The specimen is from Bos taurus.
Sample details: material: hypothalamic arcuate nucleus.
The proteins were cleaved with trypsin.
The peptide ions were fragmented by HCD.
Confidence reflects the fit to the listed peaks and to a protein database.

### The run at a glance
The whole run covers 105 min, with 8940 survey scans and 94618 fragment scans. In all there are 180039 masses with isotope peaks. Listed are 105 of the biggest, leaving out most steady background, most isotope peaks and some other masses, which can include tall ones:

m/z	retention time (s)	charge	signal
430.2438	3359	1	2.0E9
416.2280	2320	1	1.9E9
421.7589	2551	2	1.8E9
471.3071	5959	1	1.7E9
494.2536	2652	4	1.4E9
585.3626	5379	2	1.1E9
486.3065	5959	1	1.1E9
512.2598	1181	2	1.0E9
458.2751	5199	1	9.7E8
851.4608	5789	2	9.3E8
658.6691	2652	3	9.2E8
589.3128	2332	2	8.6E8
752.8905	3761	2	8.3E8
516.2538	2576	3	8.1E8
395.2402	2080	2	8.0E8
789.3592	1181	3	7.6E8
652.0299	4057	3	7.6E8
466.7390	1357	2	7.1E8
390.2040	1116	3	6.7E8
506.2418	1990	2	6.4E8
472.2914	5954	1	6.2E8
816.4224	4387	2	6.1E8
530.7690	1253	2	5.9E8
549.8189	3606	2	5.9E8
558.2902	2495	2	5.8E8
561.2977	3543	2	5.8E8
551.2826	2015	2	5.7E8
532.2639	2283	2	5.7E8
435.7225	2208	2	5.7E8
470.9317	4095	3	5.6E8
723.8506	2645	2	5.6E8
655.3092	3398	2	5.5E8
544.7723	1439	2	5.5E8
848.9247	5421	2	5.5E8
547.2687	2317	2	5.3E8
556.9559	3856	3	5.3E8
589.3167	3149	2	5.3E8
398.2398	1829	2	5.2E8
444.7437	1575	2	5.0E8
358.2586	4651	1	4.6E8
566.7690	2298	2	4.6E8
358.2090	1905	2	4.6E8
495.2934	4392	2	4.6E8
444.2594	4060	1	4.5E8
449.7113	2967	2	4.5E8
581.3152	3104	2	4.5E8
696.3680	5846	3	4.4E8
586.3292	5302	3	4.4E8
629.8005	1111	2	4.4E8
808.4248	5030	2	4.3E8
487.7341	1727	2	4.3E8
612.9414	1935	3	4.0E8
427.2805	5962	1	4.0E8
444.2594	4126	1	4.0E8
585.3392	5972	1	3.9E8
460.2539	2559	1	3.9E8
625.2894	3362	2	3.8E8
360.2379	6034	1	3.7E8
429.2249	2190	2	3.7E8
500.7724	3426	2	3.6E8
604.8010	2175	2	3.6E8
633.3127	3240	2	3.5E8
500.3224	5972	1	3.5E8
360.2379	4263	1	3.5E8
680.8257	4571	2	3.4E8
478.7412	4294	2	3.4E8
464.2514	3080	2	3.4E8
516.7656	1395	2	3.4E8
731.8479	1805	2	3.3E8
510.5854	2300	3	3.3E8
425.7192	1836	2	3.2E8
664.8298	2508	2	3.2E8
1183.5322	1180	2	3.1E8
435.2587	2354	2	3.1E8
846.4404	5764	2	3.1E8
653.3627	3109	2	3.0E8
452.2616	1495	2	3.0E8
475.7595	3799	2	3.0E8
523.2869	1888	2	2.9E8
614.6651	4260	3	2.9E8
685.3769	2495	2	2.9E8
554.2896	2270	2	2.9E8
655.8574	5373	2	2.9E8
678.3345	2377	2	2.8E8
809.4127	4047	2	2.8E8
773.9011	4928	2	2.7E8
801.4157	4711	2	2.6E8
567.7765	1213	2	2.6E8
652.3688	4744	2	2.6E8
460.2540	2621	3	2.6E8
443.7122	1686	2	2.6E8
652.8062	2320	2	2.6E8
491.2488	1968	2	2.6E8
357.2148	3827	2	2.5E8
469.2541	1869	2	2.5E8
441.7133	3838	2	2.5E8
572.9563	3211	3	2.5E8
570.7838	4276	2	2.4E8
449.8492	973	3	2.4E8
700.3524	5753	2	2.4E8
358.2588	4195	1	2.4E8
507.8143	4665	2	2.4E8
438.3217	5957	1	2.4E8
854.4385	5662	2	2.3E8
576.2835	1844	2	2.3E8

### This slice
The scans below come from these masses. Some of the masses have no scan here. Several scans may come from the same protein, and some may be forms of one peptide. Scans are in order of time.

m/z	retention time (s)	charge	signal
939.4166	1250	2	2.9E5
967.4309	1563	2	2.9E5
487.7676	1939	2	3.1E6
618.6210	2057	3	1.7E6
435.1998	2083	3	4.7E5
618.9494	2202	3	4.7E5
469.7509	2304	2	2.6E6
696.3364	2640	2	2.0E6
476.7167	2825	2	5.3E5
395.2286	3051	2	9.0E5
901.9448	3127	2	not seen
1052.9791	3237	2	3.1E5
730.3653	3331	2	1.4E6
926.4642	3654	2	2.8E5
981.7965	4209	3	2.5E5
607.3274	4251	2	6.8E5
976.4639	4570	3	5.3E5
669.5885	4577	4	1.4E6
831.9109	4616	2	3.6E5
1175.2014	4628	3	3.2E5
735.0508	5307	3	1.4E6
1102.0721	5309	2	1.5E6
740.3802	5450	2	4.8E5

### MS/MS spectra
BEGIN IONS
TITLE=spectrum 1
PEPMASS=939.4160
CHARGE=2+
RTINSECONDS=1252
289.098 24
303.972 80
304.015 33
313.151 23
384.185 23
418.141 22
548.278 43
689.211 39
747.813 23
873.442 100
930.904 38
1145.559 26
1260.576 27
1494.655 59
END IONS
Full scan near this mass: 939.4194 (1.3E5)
First choice: C(cam)QEAQN(deam)GSQPEVSASQR with an M+1 precursor
P(correct): 80%
Competing matches: C(cam)QEAQNGSQPEVSASQR with an M+2 precursor, probability 10%
Protein: Protein SGT1 homolog (SUGT1, Q2KIK0)
Fragment annotation for the leading candidate:
- b(2), 289.098
- int(SQP), 313.151
- b(3), 418.141
- y(5), 548.278
- y(8), 873.442
- y(11), 1145.559
- y(12), 1260.576

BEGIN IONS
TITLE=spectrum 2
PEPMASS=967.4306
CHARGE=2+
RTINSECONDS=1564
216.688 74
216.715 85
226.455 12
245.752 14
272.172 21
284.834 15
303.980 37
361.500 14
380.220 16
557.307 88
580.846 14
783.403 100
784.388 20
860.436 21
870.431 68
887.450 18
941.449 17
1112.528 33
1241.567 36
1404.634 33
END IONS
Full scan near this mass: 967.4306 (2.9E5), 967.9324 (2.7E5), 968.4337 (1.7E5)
First choice: AASDGQYENQSPEPTSPR
P(correct): 90%
Protein: Tensin-1 (TNS1, Q9GLM4)
Fragment annotation:
- y(2), 272.172
- y(5), 557.307
- y(7), 783.403
- y(8), 870.431
- y(10), 1112.528
- y(11), 1241.567
- y(12), 1404.634

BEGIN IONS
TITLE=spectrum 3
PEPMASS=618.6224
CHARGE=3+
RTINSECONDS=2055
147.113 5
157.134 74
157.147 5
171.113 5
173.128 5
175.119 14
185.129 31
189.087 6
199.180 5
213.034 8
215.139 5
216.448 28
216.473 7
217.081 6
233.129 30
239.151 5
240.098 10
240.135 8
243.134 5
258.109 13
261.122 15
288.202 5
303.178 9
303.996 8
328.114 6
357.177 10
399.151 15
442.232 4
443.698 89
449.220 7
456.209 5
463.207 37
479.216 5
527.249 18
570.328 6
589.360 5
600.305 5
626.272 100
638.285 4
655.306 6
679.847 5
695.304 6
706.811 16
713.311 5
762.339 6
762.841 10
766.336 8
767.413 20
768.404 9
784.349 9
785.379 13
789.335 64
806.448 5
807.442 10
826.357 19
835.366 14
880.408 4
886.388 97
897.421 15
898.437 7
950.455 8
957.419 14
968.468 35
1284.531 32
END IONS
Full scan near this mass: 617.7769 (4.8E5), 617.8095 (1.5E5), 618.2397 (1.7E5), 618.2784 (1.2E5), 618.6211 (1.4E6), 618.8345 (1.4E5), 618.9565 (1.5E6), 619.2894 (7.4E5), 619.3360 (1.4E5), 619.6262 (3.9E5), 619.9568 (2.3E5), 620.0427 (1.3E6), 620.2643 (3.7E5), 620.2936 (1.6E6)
First choice: ALEQKPDDAPYYC(cam)QR
P(correct): 99%
Protein: Protein SGT1 homolog (SUGT1, Q2KIK0)
Fragment annotation:
- a(2), 157.134
- y(1), 175.119
- b(2), 185.129
- int(LE-CO), 215.139
- int(PY-CO), 233.129
- int(EQ-H2O), 240.098
- int(LE), 243.134
- int(EQ), 258.109
- int(PY), 261.122
- y(2), 303.178
- int(PDD), 328.114
- int(PDDA), 399.151
- b(4), 442.232
- y(6) 2+, 443.698
- b(8) 2+, 449.220
- int(KPDD), 456.209
- y(3), 463.207
- y(7) 2+, 479.216
- b(5), 570.328
- y(4), 626.272
- y(11) 2+, 706.811
- y(12)-NH3 2+, 762.339
- y(12)-NH3 2+ 13C, 762.841
- y(5), 789.335
- y(13)-H2O 2+, 826.357
- y(13) 2+, 835.366
- b(8)-NH3, 880.408
- y(6), 886.388
- b(9)-H2O, 950.455
- y(7), 957.419
- b(9), 968.468
- y(10), 1284.531

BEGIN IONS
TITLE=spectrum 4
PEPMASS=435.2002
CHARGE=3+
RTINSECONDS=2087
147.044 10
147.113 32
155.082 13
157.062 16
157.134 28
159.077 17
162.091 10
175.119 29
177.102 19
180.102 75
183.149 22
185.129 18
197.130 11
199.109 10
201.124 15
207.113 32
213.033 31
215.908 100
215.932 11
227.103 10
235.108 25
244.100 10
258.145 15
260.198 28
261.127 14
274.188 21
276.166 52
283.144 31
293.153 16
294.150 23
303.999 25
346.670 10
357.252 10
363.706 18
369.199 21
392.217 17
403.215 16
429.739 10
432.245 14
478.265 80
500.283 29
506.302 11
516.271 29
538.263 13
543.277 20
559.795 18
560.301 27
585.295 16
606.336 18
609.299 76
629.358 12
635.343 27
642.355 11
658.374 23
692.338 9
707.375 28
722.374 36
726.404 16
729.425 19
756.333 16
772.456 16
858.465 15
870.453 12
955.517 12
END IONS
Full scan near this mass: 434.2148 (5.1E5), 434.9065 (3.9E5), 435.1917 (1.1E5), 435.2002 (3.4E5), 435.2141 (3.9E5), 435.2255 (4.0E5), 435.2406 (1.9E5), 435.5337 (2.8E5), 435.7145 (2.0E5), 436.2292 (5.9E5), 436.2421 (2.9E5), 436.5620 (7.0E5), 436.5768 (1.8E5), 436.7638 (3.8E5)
First choice: SC(cam)DASGPLFHGR
P(correct): 90%
Protein: 1-phosphatidylinositol 4,5-bisphosphate phosphodiesterase gamma-1 (PLCG1, P08487)
Fragment annotation:
- y(1), 175.119
- y(6) 2+, 363.706
- y(3), 369.199
- y(7) 2+, 392.217
- y(4), 516.271
- y(5), 629.358
- y(6), 726.404
- y(8), 870.453
Further peaks fit a co-eluting peptide: LAYPETKPEVR (3+), giving b(2) 185.129, y(2) 274.188, y(4) 500.283, y(6) 729.425, y(7) 858.465, y(8) 955.517

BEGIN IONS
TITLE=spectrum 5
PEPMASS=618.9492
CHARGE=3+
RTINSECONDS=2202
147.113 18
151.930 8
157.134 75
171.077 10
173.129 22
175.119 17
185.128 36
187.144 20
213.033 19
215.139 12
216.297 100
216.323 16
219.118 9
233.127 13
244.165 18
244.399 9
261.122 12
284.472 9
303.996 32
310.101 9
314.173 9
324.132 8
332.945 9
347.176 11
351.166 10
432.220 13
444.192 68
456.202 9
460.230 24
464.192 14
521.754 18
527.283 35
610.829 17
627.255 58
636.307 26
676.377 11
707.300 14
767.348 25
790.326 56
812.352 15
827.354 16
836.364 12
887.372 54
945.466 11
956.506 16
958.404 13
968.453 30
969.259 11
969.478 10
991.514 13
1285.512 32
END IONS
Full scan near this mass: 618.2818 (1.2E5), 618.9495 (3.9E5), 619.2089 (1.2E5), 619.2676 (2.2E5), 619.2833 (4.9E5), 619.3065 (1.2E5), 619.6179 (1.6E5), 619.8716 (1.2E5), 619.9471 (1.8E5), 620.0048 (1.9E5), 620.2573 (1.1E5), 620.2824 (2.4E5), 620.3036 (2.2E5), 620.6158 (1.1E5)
Compared with scan 3, this peptide measures about 0.98 Da heavier. Recurring here: scan 3's b(2), b(9) and y(1). Moved by the same mass, divided by the ion's charge: that scan's y(3) to 464.192, y(4) to 627.255, y(5) to 790.326, y(6) to 887.372, y(6) 2+ to 444.192.
First choice: ALEQKPDDAPYYC(cam)Q(deam)R
P(correct): 99%
Protein: Protein SGT1 homolog (SUGT1, Q2KIK0)
Fragment annotation:
- a(2), 157.134
- y(1), 175.119
- b(2), 185.128
- int(PY-CO), 233.127
- int(PY), 261.122
- b(3), 314.173
- y(6) 2+, 444.192
- y(3), 464.192
- y(4), 627.255
- y(11) 2+, 707.300
- b(13)-H2O 2+, 767.348
- y(5), 790.326
- y(13)-NH3 2+, 827.354
- y(6), 887.372
- y(7), 958.404
- b(9), 968.453
- y(10), 1285.512

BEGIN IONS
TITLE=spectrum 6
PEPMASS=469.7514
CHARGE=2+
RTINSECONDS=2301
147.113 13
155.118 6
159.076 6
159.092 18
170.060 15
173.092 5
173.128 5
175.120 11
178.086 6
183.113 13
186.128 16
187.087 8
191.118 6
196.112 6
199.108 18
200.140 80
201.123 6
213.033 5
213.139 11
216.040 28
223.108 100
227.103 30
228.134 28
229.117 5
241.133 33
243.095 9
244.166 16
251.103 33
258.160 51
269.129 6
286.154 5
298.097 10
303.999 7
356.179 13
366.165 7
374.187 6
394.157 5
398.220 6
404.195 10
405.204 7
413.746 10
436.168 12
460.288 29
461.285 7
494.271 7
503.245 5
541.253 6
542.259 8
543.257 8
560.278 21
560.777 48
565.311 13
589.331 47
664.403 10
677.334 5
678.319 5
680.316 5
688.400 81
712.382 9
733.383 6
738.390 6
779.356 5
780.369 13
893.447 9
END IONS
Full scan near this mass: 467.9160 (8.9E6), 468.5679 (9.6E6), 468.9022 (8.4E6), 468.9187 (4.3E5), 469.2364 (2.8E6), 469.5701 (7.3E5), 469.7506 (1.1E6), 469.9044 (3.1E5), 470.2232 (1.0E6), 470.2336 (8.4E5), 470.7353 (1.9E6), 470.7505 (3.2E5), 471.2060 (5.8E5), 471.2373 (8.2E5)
First choice: SYVESVVR
P(correct): 99%
Protein: Tensin-1 (TNS1, Q9GLM4)
Fragment annotation:
- y(1), 175.120
- a(2), 223.108
- b(2), 251.103
- y(4), 460.288
- y(5), 589.331
- y(6), 688.400

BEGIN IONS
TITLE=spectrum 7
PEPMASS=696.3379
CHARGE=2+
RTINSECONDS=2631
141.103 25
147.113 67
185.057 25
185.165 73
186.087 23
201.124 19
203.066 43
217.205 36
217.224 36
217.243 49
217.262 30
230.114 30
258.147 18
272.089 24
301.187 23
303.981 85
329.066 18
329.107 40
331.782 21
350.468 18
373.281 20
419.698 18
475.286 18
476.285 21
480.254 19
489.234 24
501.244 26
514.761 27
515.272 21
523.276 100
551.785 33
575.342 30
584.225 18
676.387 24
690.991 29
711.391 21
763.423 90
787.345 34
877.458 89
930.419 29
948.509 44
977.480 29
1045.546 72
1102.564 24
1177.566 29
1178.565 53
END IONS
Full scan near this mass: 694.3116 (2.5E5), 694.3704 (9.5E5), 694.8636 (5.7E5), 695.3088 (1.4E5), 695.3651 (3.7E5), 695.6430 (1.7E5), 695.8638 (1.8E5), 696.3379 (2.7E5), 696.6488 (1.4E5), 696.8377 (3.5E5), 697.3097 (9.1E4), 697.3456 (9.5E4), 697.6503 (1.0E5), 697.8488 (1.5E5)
First choice: DSSGPANSTSDLLK
P(correct): 99%
Protein: Tensin-1 (TNS1, Q9GLM4)
Fragment annotation:
- y(1), 147.113
- b(2)-H2O, 185.057
- int(AN), 186.087
- b(2), 203.066
- b(3)-H2O, 272.089
- b(4)-H2O, 329.107
- y(3), 373.281
- y(10)-NH3 2+, 514.761
- y(10) 2+, 523.276
- y(11) 2+, 551.785
- y(5), 575.342
- y(6), 676.387
- y(7), 763.423
- y(8), 877.458
- y(9), 948.509
- y(10), 1045.546
- y(11), 1102.564

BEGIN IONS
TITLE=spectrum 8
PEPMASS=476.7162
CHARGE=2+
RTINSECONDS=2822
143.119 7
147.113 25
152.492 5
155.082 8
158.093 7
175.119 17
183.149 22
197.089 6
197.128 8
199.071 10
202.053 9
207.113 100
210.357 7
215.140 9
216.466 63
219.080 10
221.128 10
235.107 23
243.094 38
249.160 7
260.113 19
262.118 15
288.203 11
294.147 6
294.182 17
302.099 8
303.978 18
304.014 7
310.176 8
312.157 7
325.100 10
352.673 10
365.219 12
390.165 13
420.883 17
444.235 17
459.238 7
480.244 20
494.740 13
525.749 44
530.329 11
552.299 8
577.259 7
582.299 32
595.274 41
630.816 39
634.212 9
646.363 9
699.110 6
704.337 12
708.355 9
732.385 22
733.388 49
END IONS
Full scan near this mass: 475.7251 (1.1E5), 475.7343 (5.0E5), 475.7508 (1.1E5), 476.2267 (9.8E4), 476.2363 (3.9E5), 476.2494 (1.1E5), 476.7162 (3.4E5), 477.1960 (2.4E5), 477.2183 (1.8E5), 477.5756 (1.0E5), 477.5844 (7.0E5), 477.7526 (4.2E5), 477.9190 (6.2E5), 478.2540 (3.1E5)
First choice: EDLDDAFK
P(correct): 90%
Protein: Tensin-1 (TNS1, Q9GLM4)
Fragment annotation:
- y(1), 147.113
- y(2), 294.182
- y(3), 365.219
- y(4), 480.244
- y(5)-H2O, 577.259
- y(5), 595.274
- y(6), 708.355

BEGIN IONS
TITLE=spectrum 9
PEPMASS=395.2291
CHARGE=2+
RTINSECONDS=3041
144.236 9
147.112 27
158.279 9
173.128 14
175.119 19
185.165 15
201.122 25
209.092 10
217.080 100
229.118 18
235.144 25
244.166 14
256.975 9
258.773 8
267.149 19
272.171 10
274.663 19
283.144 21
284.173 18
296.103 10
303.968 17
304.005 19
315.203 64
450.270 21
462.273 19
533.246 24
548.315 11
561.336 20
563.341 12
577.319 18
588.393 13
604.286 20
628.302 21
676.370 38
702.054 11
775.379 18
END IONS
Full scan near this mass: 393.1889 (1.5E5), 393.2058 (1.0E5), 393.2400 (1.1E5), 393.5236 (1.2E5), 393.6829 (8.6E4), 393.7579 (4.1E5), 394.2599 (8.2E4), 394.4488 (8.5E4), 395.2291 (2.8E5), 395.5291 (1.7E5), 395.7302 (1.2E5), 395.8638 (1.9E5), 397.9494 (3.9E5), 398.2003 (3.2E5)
First choice: IDVFPAK
P(correct): 99%
Protein: 1-phosphatidylinositol 4,5-bisphosphate phosphodiesterase gamma-1 (PLCG1, P08487)
Fragment annotation:
- y(1), 147.112
- a(2), 201.122
- b(2), 229.118
- y(3), 315.203
- y(4), 462.273
- y(5), 561.336
- y(6), 676.370

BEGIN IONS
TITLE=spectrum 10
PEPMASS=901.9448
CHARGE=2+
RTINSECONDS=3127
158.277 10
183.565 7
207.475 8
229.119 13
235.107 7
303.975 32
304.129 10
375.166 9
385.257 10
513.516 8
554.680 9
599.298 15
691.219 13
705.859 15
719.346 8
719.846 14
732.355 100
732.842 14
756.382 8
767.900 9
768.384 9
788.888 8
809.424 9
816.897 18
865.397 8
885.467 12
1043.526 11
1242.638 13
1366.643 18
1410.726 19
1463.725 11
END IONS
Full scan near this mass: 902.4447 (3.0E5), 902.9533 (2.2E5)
First choice: SFSAPAAQAYGHETPLR
P(correct): 90%
Protein: a variant or close relative of Tensin-1 (TNS1, Q9GLM4)
Fragment annotation:
- b(2), 235.107
- b(3)-H2O, 304.129
- b(4)-H2O, 375.166
- y(3), 385.257
- y(13) 2+, 705.859
- y(7), 809.424
- y(9), 1043.526
- y(11), 1242.638
- y(13), 1410.726
- y(14)-H2O, 1463.725

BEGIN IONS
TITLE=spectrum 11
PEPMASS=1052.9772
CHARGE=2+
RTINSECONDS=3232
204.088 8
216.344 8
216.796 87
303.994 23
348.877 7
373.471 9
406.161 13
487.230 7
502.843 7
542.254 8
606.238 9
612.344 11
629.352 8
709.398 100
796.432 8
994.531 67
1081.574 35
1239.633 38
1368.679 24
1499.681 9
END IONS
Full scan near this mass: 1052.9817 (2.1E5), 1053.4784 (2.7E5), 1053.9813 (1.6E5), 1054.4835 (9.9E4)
First choice: EAFEEMEGTSPTSPPPSGVR
P(correct): 90%
Protein: Tensin-1 (TNS1, Q9GLM4)
Fragment annotation:
- int(FEE), 406.161
- b(5), 606.238
- y(6), 612.344
- y(7), 709.398
- y(8), 796.432
- y(10), 994.531
- y(11), 1081.574
- y(13), 1239.633
- y(14), 1368.679

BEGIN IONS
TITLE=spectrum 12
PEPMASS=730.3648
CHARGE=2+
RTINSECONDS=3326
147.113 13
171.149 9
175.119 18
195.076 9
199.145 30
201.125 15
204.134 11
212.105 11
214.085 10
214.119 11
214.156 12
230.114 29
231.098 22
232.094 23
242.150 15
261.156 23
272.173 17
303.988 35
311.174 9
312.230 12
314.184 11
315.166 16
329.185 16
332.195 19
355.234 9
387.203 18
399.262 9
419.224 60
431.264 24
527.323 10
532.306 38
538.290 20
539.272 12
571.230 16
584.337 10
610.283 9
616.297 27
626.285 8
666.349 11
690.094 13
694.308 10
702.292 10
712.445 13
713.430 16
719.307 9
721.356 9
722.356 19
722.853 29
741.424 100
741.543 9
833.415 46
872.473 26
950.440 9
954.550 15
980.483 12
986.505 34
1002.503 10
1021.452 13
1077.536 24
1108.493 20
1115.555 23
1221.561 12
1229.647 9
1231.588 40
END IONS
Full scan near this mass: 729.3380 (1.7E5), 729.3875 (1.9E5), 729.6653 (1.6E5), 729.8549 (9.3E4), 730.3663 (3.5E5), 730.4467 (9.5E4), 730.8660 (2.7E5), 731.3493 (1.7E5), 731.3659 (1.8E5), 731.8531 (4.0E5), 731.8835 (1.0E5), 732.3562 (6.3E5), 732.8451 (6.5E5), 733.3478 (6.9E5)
First choice: SGSLENMPNVGINK
P(correct): 99%
Protein: Biliverdin reductase A (BLVRA, A0AAA9T1Q1)
Fragment annotation:
- y(1), 147.113
- b(3)-H2O, 214.085
- b(3), 232.094
- y(2), 261.156
- int(PNV), 311.174
- y(4), 431.264
- b(6)-NH3, 571.230
- b(7), 719.307
- precursor-H2O 2+, 721.356
- y(7), 741.424
- y(8), 872.473
- y(9), 986.505
- y(10), 1115.555

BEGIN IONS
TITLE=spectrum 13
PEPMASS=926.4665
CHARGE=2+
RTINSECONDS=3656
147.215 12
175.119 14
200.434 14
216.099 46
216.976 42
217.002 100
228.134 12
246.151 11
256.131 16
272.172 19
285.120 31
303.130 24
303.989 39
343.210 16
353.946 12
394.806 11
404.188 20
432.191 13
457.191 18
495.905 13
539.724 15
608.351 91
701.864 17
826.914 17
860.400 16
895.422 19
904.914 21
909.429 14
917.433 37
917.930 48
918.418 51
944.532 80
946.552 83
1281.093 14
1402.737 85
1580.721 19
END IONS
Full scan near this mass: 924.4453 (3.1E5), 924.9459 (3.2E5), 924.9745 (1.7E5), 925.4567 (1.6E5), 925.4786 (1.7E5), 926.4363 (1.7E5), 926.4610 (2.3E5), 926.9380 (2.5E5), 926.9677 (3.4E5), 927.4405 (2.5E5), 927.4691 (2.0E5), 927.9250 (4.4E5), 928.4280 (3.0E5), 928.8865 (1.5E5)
First choice: SQSFPETEPQLPPAPAR
P(correct): 99%
Protein: Tensin-1 (TNS1, Q9GLM4)
Fragment annotation:
- y(1), 175.119
- b(2), 216.099
- y(2), 246.151
- b(3)-H2O, 285.120
- b(3), 303.130
- y(3), 343.210
- b(4)-H2O, 432.191
- int(PETE), 457.191
- y(6), 608.351
- y(13) 2+, 701.864
- y(9), 946.552
- y(13), 1402.737

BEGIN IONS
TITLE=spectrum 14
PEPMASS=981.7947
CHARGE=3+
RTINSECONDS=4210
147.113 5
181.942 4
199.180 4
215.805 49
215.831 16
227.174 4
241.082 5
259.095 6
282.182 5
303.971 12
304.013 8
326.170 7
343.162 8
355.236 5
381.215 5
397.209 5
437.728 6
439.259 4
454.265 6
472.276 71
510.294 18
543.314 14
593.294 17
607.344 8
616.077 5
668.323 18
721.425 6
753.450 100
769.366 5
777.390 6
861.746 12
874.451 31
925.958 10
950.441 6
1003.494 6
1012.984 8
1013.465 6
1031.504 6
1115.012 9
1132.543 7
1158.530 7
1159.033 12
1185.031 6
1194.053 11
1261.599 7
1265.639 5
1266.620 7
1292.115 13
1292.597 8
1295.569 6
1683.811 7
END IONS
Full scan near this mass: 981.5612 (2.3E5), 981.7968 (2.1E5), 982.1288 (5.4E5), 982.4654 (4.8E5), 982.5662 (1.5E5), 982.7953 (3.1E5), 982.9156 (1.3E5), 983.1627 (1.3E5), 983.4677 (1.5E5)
First choice: VSSSPVASGM(ox)SSPSGGSTVSFSHTLPDFSK
P(correct): 90%
Protein: Tensin-1 (TNS1, Q9GLM4)
Fragment annotation:
- y(1), 147.113
- b(4)-H2O, 343.162
- y(3), 381.215
- y(5), 593.294
- y(18) 2+, 925.958
- y(20) 2+, 1012.984
- y(9), 1031.504
- y(22) 2+, 1115.012
- y(23) 2+, 1158.530
- y(23) 2+ 13C, 1159.033
- y(24)-H2O 2+, 1185.031
- y(24) 2+, 1194.053
- y(11), 1265.639
- y(26) 2+, 1292.115

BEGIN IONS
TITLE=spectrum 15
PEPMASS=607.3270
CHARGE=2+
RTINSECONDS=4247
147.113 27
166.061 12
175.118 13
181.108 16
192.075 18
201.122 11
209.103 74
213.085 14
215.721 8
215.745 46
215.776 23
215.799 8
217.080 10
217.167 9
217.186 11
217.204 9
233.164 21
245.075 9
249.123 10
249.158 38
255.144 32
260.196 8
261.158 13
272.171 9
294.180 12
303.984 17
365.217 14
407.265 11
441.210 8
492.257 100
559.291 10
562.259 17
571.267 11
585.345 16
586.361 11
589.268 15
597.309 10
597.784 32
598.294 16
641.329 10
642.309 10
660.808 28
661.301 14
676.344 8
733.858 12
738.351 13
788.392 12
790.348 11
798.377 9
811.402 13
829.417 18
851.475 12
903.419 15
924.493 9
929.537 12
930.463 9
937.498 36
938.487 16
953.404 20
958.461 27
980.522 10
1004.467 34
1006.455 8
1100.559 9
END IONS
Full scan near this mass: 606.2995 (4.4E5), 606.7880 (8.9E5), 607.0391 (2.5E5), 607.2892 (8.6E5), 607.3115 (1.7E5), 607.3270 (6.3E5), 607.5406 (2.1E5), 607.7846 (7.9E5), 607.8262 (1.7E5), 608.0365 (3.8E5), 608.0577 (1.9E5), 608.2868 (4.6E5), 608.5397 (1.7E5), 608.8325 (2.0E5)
First choice: LYTNDSIFLK
P(correct): 90%
Protein: LysM and putative peptidoglycan-binding domain-containing protein 1 (LYSMD1, A0JNI1)
Fragment annotation:
- y(1), 147.113
- a(2), 249.158
- y(2), 260.196
- y(3), 407.265
- y(8), 937.498
- y(9), 1100.559

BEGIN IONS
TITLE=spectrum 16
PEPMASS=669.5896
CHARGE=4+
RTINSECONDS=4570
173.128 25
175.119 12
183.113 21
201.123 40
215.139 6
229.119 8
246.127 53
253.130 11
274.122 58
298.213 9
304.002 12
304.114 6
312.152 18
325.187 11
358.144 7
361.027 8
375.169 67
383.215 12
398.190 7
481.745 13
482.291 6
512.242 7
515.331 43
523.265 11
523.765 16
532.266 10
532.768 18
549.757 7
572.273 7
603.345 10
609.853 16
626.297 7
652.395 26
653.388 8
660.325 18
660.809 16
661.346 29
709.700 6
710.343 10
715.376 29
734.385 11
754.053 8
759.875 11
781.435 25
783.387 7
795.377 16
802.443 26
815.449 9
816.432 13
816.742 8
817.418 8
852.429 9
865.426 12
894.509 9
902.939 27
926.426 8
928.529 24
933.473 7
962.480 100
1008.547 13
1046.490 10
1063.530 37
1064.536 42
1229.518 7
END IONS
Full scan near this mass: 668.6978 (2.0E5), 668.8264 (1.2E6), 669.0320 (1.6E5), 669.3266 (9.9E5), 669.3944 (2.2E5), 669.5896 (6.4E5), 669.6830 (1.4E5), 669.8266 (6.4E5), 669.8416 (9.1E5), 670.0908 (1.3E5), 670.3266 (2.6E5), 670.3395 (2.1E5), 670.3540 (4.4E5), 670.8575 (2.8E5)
First choice: EVTSDPSRTPEEEPLNLEGLVAHR
P(correct): 90%
Protein: Tensin-1 (TNS1, Q9GLM4)
Fragment annotation:
- y(1), 175.119
- a(2), 201.123
- b(2), 229.119
- b(3)-H2O, 312.152
- y(3), 383.215
- y(4), 482.291
- y(11) 2+, 609.853
- y(6), 652.395
- y(19) 3+, 715.376
- y(7), 781.435
- y(8), 894.509
Further peaks fit a co-eluting peptide: C(cam)LTPMMSEVIR (2+), giving b(2) 274.122, b(3) 375.169, y(5) 603.345, y(6) 734.385, y(7) 865.426, y(8) 962.480, y(9) 1063.530

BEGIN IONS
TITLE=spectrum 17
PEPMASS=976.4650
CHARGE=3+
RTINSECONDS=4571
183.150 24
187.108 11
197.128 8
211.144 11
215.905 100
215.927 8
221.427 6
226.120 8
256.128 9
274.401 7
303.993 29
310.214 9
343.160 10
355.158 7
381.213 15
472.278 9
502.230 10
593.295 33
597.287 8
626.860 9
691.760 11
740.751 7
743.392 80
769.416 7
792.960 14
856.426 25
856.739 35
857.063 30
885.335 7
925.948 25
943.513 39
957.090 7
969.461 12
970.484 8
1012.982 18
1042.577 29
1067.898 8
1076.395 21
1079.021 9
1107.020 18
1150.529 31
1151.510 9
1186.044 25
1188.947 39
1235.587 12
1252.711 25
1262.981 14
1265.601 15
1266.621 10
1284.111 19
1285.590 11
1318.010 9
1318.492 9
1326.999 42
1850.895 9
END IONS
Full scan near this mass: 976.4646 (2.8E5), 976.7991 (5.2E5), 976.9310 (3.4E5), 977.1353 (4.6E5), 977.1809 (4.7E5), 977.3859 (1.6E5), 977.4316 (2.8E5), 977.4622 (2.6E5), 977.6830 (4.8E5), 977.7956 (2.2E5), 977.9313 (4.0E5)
Against scan 14, this peptide measures about 15.99 Da lighter. Shared peaks include that scan's y(3), y(5), y(18) 2+ and y(20) 2+. Shifted by that mass, divided by the ion's charge: scan 14's y(22) 2+ to 1107.020, y(23) 2+ to 1150.529, y(24) 2+ to 1186.044, y(26) 2+ to 1284.111.
First choice: VSSSPVASGMSSPSGGSTVSFSHTLPDFSK
P(correct): 90%
Protein: Tensin-1 (TNS1, Q9GLM4)
Fragment annotation:
- b(2), 187.108
- b(3)-H2O, 256.128
- b(4)-H2O, 343.160
- y(3), 381.213
- y(5), 593.295
- y(18) 2+, 925.948
- y(19) 2+, 969.461
- y(20) 2+, 1012.982
- y(22) 2+, 1107.020
- y(23) 2+, 1150.529
- y(24) 2+, 1186.044
- y(25) 2+, 1235.587
- y(11), 1265.601
- y(26) 2+, 1284.111
- y(18), 1850.895

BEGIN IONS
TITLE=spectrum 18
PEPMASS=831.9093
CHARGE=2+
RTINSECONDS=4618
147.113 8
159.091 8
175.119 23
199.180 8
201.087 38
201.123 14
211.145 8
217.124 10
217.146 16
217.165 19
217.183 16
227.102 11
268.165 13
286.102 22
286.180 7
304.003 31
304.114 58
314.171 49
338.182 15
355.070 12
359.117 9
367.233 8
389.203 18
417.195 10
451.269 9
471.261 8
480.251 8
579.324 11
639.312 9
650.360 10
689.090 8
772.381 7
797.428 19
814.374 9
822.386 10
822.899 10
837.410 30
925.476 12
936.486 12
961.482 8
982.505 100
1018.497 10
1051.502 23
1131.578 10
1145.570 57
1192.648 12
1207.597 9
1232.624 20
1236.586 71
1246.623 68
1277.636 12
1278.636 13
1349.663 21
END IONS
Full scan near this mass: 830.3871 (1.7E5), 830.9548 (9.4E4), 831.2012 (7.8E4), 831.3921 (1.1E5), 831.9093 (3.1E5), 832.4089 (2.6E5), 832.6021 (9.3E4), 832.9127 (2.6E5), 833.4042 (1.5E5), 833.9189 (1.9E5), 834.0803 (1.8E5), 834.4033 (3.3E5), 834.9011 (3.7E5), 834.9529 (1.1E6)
First choice: TSDITYGQFAQLYR
P(correct): 99%
Protein: 1-phosphatidylinositol 4,5-bisphosphate phosphodiesterase gamma-1 (PLCG1, P08487)
Fragment annotation:
- y(1), 175.119
- b(3)-H2O, 286.102
- b(3), 304.114
- y(2), 338.182
- a(4), 389.203
- b(4), 417.195
- y(3), 451.269
- y(4), 579.324
- y(5), 650.360
- y(13)-H2O 2+, 772.381
- y(6), 797.428
- precursor-H2O 2+, 822.899
- y(8), 982.505
- y(9), 1145.570
- y(10), 1246.623

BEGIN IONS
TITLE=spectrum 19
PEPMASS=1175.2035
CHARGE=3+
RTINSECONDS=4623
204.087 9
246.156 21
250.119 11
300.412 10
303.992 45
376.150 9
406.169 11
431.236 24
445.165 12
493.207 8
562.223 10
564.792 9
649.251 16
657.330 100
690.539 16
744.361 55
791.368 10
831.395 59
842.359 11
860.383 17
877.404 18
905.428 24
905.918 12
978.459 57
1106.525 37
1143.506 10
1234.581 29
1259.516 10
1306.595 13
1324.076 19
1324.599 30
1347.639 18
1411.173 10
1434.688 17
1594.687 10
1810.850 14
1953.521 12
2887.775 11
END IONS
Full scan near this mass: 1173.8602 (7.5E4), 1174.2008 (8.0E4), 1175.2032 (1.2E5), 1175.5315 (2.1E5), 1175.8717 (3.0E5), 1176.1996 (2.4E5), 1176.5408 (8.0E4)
First choice: NYQSSSPLPTAGSSYSSPDYSLQQFSSPEGQAR
P(correct): 90%
Protein: Tensin-1 (TNS1, Q9GLM4)
Fragment annotation:
- y(2), 246.156
- a(2), 250.119
- int(PDY), 376.150
- b(3), 406.169
- y(4), 431.236
- b(4), 493.207
- b(5)-H2O, 562.223
- b(6)-H2O, 649.251
- y(6), 657.330
- y(7), 744.361
- y(8), 831.395
- b(8)-NH3, 860.383
- b(8), 877.404
- y(16) 2+, 905.428
- y(9), 978.459
- y(10), 1106.525
- y(11), 1234.581
- y(25) 2+, 1324.076
- y(12), 1347.639
- y(13), 1434.688

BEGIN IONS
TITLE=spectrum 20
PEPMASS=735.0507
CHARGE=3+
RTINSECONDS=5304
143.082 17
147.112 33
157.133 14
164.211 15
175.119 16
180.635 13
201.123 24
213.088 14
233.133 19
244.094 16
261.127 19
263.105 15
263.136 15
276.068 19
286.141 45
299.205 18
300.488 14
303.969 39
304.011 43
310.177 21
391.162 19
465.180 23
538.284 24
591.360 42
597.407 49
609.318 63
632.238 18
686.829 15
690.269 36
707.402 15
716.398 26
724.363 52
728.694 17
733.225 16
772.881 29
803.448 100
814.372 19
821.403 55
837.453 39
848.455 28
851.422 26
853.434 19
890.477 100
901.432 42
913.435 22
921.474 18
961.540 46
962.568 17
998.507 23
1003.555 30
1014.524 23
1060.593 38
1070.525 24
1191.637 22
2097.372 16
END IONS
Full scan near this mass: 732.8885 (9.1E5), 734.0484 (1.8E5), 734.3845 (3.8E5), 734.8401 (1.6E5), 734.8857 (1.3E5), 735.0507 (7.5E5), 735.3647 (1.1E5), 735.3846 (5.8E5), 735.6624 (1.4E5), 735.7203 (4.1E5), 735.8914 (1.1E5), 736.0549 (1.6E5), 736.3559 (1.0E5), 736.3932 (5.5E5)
First choice: TSSPAQGGGAVVSTLSPDLGFVR
P(correct): 90%
Protein: Plasmolipin (PLLP, A6H7B0)
Fragment annotation:
- y(1), 175.119
- int(DLG), 286.141
- y(5), 591.360
- y(7), 803.448
- b(10), 814.372
- y(8), 890.477
- b(11), 913.435
- y(9), 1003.555
- y(11), 1191.637

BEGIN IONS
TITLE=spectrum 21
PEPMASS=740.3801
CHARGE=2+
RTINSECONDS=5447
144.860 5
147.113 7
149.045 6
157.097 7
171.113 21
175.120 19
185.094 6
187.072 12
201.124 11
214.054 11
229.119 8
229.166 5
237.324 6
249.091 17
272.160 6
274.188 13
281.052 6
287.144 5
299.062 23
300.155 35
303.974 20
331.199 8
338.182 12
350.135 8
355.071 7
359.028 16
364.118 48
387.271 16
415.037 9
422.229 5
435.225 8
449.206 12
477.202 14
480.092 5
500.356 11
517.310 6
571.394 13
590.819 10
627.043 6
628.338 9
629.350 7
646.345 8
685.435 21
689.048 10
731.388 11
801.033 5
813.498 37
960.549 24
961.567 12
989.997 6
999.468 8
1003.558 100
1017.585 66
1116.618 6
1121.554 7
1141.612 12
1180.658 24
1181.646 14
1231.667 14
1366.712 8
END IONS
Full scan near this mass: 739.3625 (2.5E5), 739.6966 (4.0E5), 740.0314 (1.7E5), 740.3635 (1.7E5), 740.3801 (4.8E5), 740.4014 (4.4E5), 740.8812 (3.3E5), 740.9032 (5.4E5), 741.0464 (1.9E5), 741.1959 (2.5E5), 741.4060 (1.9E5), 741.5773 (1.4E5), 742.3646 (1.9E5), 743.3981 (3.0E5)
First choice: TM(ox)DLPFLEASALR
P(correct): 99%
Protein: 1-phosphatidylinositol 4,5-bisphosphate phosphodiesterase gamma-1 (PLCG1, P08487)
Fragment annotation:
- y(1), 175.120
- b(2)-CH4SO, 185.094
- b(2), 249.091
- int(SAL), 272.160
- b(3), 364.118
- a(4), 449.206
- b(4), 477.202
- y(5), 517.310
- y(6)-H2O, 628.338
- y(9), 1003.558
- y(11), 1231.667
Further peaks fit a co-eluting peptide: LGEYGFQNALIVR (2+), giving b(2) 171.113, y(2) 274.188, b(3) 300.155, y(3) 387.271, y(4) 500.356, y(5) 571.394, y(6) 685.435, y(7) 813.498, y(9) 1017.585, y(12) 1366.712

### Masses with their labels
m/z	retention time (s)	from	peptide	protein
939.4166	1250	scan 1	C(cam)QEAQN(deam)GSQPEVSASQR with an M+1 precursor (uncertain)	SUGT1
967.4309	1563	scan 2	AASDGQYENQSPEPTSPR	TNS1
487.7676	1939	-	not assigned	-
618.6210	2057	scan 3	ALEQKPDDAPYYC(cam)QR	SUGT1
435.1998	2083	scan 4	SC(cam)DASGPLFHGR	PLCG1
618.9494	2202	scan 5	ALEQKPDDAPYYC(cam)Q(deam)R	SUGT1
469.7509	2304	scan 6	SYVESVVR	TNS1
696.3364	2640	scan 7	DSSGPANSTSDLLK	TNS1
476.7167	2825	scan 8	EDLDDAFK	TNS1
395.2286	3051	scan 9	IDVFPAK	PLCG1
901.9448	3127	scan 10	SFSAPAAQAYGHETPLR	a variant or close relative of TNS1
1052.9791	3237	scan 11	EAFEEMEGTSPTSPPPSGVR	TNS1
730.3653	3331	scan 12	SGSLENMPNVGINK	BLVRA
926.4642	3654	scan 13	SQSFPETEPQLPPAPAR	TNS1
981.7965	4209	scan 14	VSSSPVASGM(ox)SSPSGGSTVSFSHTLPDFSK	TNS1
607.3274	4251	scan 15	LYTNDSIFLK	LYSMD1
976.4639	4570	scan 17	VSSSPVASGMSSPSGGSTVSFSHTLPDFSK	TNS1
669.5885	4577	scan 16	EVTSDPSRTPEEEPLNLEGLVAHR	TNS1
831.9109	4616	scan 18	TSDITYGQFAQLYR	PLCG1
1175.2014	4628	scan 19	NYQSSSPLPTAGSSYSSPDYSLQQFSSPEGQAR	TNS1
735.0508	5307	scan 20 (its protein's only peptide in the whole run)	TSSPAQGGGAVVSTLSPDLGFVR	PLLP (rests on one peptide)
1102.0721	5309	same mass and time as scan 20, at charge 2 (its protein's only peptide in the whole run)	TSSPAQGGGAVVSTLSPDLGFVR	PLLP (rests on one peptide)
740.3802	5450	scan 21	TM(ox)DLPFLEASALR	PLCG1

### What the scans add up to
- Scans 1, 3 and 5: 2 peptides of Protein SGT1 homolog (SUGT1, Q2KIK0). These scans cover residues 38-52 and 123-139 of its 338 residues.
- Scans 2, 6, 7, 8, 10, 11, 13, 14, 16, 17 and 19: 10 peptides of Tensin-1 (TNS1, Q9GLM4) or of its close relatives.
- Scans 4, 9, 18 and 21: 4 peptides of 1-phosphatidylinositol 4,5-bisphosphate phosphodiesterase gamma-1 (PLCG1, P08487). These scans cover residues 205-218, 227-239, 1209-1215 and 1233-1244 of its 1291 residues.